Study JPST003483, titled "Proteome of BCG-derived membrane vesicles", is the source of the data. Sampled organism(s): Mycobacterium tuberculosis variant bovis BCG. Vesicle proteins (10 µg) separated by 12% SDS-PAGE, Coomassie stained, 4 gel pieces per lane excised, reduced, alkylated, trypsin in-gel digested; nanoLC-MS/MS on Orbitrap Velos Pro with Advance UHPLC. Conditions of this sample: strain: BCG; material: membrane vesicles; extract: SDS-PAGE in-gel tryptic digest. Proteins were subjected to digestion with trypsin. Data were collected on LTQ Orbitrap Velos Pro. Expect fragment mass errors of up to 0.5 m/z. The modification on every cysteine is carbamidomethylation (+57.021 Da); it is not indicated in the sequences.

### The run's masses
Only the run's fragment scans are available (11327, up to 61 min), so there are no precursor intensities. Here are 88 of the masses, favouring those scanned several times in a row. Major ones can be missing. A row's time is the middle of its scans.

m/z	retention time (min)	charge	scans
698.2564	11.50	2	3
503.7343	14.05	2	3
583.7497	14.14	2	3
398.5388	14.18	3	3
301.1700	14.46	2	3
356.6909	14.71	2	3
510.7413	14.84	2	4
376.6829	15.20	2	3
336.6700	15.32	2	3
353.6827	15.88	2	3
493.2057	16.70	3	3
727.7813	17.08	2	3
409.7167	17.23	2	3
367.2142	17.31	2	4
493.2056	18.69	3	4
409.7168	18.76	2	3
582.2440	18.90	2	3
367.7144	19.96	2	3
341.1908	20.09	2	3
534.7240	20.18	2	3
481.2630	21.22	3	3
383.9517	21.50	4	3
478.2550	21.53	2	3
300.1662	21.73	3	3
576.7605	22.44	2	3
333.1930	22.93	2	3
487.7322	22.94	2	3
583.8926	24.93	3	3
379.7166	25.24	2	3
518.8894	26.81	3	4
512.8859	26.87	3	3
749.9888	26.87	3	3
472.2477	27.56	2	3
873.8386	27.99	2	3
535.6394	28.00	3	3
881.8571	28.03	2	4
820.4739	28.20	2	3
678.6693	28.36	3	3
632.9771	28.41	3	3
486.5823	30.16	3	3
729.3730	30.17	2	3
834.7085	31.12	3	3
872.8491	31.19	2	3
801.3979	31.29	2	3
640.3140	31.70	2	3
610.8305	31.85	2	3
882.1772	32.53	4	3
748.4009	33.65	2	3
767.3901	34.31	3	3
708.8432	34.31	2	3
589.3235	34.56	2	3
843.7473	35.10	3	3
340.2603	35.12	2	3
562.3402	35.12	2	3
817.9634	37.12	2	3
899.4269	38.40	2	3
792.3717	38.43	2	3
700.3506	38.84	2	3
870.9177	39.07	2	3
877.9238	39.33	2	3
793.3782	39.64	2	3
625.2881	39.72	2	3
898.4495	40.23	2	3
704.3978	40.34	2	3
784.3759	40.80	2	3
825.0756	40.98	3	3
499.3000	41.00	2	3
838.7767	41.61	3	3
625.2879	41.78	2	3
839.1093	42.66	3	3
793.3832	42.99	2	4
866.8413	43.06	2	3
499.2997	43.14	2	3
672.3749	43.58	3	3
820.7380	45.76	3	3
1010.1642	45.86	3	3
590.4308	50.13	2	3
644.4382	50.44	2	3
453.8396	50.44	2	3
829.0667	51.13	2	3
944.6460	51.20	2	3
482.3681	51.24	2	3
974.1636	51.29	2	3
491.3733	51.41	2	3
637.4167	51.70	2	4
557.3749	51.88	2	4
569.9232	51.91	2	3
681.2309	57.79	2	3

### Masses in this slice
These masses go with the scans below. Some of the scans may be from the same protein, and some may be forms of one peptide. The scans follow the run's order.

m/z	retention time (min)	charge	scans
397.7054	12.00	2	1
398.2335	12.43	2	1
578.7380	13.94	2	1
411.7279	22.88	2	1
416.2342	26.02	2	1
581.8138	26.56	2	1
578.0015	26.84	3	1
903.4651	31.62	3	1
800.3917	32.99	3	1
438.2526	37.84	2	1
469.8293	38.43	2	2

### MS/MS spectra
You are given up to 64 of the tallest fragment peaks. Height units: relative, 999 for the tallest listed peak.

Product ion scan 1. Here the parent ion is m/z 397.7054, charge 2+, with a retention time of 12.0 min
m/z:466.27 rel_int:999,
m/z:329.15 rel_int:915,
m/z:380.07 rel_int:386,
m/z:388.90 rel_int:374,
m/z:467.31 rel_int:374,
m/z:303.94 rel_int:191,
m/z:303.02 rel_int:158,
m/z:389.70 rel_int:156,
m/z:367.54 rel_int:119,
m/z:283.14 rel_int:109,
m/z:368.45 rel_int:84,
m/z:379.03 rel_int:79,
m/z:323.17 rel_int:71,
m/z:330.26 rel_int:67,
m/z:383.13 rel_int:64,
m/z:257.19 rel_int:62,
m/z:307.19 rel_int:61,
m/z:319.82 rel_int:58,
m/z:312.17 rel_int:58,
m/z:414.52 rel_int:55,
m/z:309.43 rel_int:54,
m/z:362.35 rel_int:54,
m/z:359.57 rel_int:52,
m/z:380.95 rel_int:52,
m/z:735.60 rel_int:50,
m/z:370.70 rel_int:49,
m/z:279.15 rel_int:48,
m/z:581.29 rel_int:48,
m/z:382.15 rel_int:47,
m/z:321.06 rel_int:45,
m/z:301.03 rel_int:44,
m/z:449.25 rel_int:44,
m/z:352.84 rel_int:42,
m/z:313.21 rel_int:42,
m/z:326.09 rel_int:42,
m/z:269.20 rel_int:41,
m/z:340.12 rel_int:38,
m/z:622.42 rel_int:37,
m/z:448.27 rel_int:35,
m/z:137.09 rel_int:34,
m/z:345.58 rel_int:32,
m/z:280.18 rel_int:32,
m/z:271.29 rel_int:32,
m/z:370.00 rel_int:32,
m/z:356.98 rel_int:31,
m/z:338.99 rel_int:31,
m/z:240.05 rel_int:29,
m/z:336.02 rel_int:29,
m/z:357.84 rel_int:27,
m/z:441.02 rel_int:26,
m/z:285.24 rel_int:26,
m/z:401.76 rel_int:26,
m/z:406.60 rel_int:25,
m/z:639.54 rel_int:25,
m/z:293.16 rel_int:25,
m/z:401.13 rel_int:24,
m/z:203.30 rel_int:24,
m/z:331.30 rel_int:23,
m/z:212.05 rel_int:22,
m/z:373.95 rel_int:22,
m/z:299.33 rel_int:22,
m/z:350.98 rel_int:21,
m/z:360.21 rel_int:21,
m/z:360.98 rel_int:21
Fragment matches: 329.15 y3 or b3 | 388.90 parent-H2O^2 | 466.27 y4 | 467.31 y4 iso1 | 581.29 y5
Interpretation: RGDHPGR
Match confidence: high

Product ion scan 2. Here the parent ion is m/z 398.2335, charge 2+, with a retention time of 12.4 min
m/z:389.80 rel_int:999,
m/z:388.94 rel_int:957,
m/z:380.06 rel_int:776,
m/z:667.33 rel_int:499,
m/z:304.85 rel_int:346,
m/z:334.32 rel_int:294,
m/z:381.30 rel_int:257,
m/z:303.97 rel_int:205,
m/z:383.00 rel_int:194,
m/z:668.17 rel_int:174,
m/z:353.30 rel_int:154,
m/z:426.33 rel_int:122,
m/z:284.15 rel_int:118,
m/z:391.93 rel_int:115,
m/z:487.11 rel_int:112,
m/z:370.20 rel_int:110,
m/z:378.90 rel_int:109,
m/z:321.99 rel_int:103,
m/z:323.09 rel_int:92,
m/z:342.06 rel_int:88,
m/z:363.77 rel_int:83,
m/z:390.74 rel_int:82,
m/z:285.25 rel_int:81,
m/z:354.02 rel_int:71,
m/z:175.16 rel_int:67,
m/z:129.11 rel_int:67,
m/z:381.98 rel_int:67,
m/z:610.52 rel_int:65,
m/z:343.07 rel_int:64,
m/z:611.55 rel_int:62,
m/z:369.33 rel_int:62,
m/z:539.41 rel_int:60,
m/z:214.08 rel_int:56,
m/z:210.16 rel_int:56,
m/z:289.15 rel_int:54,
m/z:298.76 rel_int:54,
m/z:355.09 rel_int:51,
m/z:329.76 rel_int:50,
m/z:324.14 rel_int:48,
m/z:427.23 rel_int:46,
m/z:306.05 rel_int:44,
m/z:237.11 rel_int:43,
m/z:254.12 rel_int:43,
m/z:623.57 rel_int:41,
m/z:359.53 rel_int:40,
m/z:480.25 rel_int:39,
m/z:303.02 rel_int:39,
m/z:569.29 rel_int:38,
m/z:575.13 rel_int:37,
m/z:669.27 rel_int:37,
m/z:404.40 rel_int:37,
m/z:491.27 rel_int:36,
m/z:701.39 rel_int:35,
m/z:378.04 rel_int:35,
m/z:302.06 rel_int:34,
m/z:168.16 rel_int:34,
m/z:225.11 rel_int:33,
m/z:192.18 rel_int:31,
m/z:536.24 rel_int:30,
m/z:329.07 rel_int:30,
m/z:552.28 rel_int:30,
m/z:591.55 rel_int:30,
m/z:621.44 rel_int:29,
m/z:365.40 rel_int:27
Fragment matches: 168.16 b2-H2O | 175.16 y1 | 289.15 y2 | 334.32 y6^2 | 353.30 b4-NH3 | 370.20 b4 | 388.94 parent-H2O^2 | 426.33 y3 | 427.23 y3 iso1 | 539.41 y4 | 621.44 b6 | 667.33 y6 | 668.17 y6 iso1
Interpretation: KGALHNR
Match confidence: very high

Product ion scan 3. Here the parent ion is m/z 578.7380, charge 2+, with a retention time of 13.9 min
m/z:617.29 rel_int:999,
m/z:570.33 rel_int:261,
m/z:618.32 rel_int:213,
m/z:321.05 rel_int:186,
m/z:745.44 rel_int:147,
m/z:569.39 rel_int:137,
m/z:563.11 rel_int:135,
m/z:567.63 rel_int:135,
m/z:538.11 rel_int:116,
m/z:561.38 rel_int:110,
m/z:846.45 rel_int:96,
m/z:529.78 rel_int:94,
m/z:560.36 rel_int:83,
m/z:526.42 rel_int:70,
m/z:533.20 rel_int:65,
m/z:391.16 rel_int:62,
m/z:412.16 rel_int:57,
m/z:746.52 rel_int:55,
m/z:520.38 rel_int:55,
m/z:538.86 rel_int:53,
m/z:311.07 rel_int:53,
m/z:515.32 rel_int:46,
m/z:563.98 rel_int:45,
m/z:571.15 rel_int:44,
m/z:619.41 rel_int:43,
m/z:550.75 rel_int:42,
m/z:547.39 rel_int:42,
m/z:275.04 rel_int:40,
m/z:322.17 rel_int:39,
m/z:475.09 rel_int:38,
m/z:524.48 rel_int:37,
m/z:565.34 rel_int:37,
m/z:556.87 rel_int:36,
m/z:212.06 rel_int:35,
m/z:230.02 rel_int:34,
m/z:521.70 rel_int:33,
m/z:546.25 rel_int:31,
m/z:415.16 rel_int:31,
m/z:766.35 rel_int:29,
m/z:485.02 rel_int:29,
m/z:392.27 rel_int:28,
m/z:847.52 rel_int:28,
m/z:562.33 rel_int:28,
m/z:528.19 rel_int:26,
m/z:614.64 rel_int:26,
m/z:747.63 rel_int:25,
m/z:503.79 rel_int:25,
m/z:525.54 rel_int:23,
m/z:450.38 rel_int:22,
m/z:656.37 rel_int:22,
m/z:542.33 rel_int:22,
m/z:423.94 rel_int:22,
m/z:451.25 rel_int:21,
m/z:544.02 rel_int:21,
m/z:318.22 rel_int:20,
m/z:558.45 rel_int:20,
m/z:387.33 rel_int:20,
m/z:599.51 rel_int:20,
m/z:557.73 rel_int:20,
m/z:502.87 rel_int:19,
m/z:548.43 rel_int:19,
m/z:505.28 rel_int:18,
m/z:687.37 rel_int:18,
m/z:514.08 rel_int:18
Fragment matches: nothing assigned
Interpretation: no reliable match

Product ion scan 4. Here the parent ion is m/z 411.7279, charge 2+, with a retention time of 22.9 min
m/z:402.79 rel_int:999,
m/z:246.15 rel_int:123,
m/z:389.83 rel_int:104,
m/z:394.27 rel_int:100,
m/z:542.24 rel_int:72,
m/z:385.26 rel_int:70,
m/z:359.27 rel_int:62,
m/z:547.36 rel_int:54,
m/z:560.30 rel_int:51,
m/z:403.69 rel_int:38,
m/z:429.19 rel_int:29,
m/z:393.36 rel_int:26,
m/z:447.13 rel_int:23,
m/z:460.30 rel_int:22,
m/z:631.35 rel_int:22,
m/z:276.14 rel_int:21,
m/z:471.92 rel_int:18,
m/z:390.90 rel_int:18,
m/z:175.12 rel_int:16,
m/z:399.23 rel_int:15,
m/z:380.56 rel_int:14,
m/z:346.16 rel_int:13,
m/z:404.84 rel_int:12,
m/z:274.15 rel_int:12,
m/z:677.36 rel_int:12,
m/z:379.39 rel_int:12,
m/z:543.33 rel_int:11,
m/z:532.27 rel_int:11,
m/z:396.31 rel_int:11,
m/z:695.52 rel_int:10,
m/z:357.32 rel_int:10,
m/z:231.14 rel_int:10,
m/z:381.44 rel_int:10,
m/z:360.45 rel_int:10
Fragment matches: 246.15 y2 | 276.14 b2 | 359.27 y3 | 360.45 y3 iso1 | 402.79 parent-H2O^2 | 447.13 b4-NH3 | 460.30 y4 | 547.36 y5 | 560.30 b5-NH3 | 631.35 b6-NH3
Interpretation: QFSTIAR
Match confidence: very high

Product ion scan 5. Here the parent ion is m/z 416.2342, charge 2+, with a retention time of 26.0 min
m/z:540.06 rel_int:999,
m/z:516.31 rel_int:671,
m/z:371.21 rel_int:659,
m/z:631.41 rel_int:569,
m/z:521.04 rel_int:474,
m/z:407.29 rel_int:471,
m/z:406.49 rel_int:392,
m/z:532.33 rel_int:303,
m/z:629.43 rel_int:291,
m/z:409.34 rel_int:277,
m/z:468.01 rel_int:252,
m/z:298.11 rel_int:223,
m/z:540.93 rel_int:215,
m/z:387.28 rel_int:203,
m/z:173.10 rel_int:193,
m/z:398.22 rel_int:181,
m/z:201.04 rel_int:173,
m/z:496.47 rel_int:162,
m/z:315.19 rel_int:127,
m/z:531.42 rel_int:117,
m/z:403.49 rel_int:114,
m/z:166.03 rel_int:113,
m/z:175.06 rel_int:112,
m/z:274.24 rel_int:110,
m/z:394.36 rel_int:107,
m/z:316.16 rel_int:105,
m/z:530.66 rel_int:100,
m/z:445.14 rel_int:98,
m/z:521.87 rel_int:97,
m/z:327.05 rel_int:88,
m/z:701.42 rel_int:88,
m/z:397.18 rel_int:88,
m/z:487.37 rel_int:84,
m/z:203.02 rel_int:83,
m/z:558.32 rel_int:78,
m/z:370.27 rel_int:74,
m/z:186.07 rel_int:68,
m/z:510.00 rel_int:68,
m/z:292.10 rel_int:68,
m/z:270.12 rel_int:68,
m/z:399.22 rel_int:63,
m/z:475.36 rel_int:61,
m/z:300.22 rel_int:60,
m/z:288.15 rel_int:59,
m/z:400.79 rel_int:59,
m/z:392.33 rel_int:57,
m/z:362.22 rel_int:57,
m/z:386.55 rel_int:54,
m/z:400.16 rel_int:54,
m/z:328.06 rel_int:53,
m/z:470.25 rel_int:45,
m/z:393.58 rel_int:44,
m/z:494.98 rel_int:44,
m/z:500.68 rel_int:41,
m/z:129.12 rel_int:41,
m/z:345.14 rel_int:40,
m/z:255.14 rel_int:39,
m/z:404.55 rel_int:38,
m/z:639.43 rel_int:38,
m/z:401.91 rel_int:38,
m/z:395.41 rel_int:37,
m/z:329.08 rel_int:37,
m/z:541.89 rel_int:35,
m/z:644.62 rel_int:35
Fragment matches: 173.10 a2 | 175.06 y1 | 201.04 b2 | 274.24 y2 | 288.15 a3 | 298.11 b3-H2O | 370.27 y3-NH3 | 387.28 y3 | 407.29 parent-H2O^2 | 445.14 b4 | 516.31 y4 | 558.32 b5 | 631.41 y5 | 639.43 b6-H2O
Interpretation: TVDELVR
Match confidence: moderate

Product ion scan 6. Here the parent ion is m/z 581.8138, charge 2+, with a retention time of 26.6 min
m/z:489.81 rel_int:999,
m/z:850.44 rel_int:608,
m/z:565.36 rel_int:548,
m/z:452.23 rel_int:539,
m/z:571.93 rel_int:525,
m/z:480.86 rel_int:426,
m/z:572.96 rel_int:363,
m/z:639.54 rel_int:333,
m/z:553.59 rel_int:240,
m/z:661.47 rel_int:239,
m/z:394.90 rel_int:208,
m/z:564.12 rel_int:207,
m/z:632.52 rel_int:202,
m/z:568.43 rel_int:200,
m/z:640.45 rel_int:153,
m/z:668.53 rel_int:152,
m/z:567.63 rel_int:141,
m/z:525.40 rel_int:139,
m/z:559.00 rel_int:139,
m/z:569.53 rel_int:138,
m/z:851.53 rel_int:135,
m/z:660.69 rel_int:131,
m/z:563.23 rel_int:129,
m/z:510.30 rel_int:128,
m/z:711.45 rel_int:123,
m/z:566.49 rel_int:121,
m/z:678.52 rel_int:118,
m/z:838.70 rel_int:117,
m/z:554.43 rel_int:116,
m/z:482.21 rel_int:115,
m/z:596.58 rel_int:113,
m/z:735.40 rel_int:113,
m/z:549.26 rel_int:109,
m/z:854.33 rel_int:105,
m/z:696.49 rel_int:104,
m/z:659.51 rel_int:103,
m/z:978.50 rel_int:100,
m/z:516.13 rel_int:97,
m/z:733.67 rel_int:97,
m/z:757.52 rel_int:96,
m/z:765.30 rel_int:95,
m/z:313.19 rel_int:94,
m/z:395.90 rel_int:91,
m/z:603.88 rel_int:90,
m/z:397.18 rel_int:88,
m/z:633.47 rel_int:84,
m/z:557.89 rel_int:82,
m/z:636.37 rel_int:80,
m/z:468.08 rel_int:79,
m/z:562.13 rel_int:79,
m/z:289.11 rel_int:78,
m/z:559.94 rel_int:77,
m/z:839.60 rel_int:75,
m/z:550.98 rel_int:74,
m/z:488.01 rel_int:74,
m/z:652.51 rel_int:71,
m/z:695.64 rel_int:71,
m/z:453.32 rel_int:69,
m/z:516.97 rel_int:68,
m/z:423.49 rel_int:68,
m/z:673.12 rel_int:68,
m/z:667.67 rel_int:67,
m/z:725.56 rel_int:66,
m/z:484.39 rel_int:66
Fragment matches: 289.11 y2 | 313.19 b3 | 452.23 y3 | 453.32 y3 iso1 | 468.08 b5-NH3 | 489.81 y8^2 | 525.40 y9^2 | 565.36 y4 | 566.49 y4 iso1 | 678.52 y5 | 711.45 b7 | 735.40 y6 | 850.44 y7 | 851.53 y7 iso1 | 978.50 y8
Interpretation: LAQN[Deamidated]GLIYNR
Match confidence: very high

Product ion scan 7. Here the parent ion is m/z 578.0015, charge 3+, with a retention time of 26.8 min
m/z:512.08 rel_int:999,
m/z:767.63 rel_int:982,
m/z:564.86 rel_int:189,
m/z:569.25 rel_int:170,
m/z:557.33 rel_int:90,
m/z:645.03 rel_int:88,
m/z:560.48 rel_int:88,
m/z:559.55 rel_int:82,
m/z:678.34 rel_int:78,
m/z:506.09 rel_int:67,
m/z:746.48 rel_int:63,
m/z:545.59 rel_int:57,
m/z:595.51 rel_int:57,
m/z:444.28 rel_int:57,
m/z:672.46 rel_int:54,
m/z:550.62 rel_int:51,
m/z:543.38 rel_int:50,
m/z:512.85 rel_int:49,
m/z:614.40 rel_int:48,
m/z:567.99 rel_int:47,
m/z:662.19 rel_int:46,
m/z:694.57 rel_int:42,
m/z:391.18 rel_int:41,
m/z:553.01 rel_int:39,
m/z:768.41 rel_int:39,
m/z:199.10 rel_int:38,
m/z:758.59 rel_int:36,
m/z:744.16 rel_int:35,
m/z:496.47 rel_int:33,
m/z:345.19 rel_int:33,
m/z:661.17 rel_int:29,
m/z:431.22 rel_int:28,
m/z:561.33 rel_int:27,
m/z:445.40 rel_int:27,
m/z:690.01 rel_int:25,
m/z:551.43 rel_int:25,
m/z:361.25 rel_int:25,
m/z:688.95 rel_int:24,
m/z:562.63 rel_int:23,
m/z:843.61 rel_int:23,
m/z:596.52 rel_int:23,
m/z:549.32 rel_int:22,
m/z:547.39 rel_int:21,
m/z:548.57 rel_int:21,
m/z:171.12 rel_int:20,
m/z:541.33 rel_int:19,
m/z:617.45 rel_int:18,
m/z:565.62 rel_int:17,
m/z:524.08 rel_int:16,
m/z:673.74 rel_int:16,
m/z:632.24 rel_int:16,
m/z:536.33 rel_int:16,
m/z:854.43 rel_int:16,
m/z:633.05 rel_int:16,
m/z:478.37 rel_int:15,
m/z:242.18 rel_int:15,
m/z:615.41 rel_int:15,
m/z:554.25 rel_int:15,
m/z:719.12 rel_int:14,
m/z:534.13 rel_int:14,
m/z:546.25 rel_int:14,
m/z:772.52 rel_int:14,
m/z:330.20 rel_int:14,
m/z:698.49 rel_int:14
Fragment matches: 171.12 a2 | 199.10 b2 | 345.19 y3 | 444.28 y4 | 512.08 y16^3 | 543.38 y5 | 559.55 b12^2 | 595.51 b13^2 | 614.40 y6 | 615.41 y6 iso1 | 645.03 b14^2 | 694.57 b15^2 | 744.16 b16^2 | 767.63 y16^2 | 843.61 y9
Interpretation: VVPSAQHGIASAAVVVAR
Match confidence: very high

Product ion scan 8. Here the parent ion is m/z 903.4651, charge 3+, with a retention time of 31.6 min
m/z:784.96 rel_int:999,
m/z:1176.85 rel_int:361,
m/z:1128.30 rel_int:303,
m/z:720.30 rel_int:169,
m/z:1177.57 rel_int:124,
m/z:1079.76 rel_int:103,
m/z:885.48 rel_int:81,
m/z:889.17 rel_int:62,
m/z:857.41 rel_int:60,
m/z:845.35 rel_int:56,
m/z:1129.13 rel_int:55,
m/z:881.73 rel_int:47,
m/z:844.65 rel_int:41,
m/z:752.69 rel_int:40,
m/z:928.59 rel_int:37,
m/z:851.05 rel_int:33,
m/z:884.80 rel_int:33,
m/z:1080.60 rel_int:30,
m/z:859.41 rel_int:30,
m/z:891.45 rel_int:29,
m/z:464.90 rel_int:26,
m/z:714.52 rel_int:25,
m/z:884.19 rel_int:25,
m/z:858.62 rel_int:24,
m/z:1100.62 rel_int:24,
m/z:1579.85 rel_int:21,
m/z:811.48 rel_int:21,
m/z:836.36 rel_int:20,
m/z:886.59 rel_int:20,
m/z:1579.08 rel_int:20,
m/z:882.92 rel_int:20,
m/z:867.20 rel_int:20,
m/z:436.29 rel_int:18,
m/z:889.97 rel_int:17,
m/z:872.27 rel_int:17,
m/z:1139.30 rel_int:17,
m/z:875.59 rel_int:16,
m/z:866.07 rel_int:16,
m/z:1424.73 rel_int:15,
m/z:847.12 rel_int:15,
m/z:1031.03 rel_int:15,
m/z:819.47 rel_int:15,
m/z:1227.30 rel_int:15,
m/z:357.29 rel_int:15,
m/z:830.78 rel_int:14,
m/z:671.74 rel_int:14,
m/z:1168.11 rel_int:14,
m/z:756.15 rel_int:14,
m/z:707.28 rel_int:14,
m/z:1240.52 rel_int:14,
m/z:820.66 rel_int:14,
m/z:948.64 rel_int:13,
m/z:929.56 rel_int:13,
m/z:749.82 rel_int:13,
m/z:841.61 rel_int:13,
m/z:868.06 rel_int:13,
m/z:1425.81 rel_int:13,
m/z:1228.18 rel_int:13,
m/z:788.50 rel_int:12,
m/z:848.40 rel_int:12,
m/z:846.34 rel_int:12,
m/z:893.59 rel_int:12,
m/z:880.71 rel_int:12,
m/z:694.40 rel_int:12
Fragment matches: 464.90 y8^2 | 720.30 y20^3 | 752.69 y21^3 | 784.96 y22^3 | 851.05 y24^3 | 884.80 y16^2 | 928.59 y8 | 929.56 y8 iso1 | 1079.76 y20^2 | 1100.62 y10 | 1128.30 y21^2 | 1176.85 y22^2
Interpretation: TGPTPPPPPVEQPAELGDPAHTSLFR
Match confidence: high

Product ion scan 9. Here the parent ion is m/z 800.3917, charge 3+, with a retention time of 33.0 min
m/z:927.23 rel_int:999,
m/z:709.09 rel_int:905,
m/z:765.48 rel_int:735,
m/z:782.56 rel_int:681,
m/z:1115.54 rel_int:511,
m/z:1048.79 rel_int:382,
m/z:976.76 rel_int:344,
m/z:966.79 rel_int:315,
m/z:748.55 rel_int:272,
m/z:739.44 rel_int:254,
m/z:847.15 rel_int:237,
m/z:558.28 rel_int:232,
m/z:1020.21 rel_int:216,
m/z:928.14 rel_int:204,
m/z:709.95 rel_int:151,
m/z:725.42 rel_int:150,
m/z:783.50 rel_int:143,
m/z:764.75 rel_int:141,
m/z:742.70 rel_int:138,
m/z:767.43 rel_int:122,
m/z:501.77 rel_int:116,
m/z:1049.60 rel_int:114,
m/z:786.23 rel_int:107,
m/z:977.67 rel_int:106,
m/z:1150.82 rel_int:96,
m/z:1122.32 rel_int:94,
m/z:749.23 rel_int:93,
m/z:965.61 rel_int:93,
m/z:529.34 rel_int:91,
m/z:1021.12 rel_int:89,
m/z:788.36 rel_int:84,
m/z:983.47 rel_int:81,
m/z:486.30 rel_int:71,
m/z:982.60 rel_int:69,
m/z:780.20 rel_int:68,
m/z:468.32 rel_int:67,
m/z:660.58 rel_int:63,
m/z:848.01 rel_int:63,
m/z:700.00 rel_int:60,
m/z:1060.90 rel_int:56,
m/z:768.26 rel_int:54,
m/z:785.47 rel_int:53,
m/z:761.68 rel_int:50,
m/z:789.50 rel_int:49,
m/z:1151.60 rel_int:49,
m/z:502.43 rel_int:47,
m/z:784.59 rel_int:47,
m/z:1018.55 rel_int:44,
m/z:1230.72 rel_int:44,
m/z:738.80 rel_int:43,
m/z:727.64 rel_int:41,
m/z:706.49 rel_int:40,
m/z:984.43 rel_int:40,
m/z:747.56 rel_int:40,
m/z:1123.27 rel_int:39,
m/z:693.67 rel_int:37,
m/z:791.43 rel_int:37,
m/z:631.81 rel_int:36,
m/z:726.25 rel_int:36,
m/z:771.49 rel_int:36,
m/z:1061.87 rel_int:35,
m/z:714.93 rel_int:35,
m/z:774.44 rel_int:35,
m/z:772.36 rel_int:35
Fragment matches: 501.77 y9^2 | 529.34 b6-H2O | 631.81 y11^2 | 660.58 y12^2 | 709.09 y13^2 | 767.43 b15-H2O^2 or y21^3 | 782.56 y14^2 | 847.15 y15^2 | 927.23 y16^2 | 976.76 y17^2 | 983.47 b9 | 984.43 b9 iso1 | 1020.21 y18^2 | 1048.79 y19^2 | 1122.32 y20^2 | 1150.82 y21^2
Interpretation: VGFGSVCEFPGPYPGYSAVRPR
Match confidence: very high

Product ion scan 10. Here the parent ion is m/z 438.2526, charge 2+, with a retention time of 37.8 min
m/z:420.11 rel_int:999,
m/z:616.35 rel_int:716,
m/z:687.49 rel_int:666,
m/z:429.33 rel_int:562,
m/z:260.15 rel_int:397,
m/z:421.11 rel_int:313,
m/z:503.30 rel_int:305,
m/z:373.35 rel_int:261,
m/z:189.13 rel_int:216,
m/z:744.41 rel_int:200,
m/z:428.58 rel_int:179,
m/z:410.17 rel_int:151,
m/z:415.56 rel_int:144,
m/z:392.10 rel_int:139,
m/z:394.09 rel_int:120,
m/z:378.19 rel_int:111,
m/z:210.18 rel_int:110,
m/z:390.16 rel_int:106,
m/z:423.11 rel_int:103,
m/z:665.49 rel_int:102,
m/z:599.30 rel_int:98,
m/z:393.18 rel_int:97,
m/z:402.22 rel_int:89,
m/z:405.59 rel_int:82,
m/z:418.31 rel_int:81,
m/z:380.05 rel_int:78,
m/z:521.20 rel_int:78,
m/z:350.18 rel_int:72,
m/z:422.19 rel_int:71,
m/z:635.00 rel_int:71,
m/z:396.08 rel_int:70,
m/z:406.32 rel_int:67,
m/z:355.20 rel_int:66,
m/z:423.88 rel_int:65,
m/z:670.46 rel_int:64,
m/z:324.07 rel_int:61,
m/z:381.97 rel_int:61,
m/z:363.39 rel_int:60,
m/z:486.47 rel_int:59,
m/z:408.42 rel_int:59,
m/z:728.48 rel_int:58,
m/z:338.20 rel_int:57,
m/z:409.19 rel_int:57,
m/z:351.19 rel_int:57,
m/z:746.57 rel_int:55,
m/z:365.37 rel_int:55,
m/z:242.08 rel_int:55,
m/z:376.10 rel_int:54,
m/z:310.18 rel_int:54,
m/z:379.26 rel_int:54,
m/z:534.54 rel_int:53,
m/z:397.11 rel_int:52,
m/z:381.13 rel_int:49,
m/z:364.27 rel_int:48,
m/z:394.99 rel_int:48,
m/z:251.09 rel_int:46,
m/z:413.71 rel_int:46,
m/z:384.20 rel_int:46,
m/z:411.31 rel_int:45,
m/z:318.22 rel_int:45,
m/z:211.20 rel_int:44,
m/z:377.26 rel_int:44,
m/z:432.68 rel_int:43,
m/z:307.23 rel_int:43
Fragment matches: 189.13 y2 | 260.15 y3 | 373.35 y4 | 390.16 b3 | 429.33 parent-H2O^2 | 503.30 b4 | 599.30 b5-NH3 | 616.35 b5 | 670.46 b6-NH3 | 687.49 b6 | 728.48 y7 | 744.41 b7
Interpretation: FNQILAGL
Match confidence: very high

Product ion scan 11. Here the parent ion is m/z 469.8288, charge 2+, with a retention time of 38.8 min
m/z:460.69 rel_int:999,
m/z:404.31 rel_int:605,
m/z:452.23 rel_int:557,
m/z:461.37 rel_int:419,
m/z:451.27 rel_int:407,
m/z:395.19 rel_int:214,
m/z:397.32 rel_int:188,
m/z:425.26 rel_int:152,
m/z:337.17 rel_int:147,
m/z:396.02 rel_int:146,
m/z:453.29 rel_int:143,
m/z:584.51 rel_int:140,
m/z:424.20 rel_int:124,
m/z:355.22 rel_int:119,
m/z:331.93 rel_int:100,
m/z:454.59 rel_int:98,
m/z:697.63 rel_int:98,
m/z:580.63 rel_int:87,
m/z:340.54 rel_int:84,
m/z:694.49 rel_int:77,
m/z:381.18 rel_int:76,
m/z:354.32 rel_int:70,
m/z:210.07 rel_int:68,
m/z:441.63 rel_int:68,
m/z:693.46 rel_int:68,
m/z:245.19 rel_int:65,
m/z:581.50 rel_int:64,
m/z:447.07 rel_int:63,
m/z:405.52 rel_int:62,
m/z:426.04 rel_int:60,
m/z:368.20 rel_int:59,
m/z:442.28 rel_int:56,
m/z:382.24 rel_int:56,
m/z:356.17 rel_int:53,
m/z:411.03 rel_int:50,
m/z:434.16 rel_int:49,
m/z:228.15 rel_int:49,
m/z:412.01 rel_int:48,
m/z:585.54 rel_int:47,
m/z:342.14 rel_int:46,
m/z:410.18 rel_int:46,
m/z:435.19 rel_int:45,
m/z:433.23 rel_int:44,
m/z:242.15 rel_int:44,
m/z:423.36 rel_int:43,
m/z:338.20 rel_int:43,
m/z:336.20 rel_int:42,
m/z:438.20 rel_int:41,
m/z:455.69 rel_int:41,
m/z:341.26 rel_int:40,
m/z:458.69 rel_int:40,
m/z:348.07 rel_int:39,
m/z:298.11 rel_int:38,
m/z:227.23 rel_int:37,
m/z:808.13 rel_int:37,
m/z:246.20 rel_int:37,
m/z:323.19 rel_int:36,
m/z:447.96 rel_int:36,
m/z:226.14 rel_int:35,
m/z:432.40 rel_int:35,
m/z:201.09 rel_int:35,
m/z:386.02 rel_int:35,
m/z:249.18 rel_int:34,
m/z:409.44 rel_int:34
Fragment matches: 227.23 b2 | 228.15 y2-H2O | 337.17 b3-H2O | 342.14 y3-NH3 | 355.22 b3 | 424.20 a4 | 452.23 b4 | 453.29 b4 iso1 | 460.69 parent-H2O^2 | 580.63 b5 | 584.51 y5 | 585.54 y5 iso1 | 693.46 b6
Interpretation: ILKPKLAR
Match confidence: high

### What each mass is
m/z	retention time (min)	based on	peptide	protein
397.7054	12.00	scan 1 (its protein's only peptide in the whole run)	RGDHPGR	Rv0876c (rests on one peptide)
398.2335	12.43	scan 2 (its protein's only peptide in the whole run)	KGALHNR	rplQ (rests on one peptide)
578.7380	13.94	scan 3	unassigned	-
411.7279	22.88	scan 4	QFSTIAR	Rv1747
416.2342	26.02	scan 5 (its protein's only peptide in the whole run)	TVDELVR (uncertain)	Uncharacterized protein (A0A655JTM4), if the peptide is right (rests on one peptide)
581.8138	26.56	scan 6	LAQN[Deamidated]GLIYNR	atsB
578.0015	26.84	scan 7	VVPSAQHGIASAAVVVAR	Rv1410c
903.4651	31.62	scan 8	TGPTPPPPPVEQPAELGDPAHTSLFR	Rv1747
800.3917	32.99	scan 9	VGFGSVCEFPGPYPGYSAVRPR	atsB
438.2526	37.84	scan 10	FNQILAGL	Rv1410c
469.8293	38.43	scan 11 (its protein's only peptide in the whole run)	ILKPKLAR	clpC1 (rests on one peptide)

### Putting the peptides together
- Scans 4 and 8: 2 peptides of ABC transporter ATP-binding/permease protein Rv1747 (Rv1747, O65934). These scans cover residues 571-603 of its 865 residues.
- Scans 6 and 9: 2 peptides of Arylsulfatase (atsB, A0AB73YJS6). These scans cover residues 242-251 and 274-295 of its 970 residues.
- Scans 7 and 10: 2 peptides of Triacylglyceride transporter Rv1410c (Rv1410c, P9WJY3). These scans cover residues 400-417 and 436-443 of its 518 residues.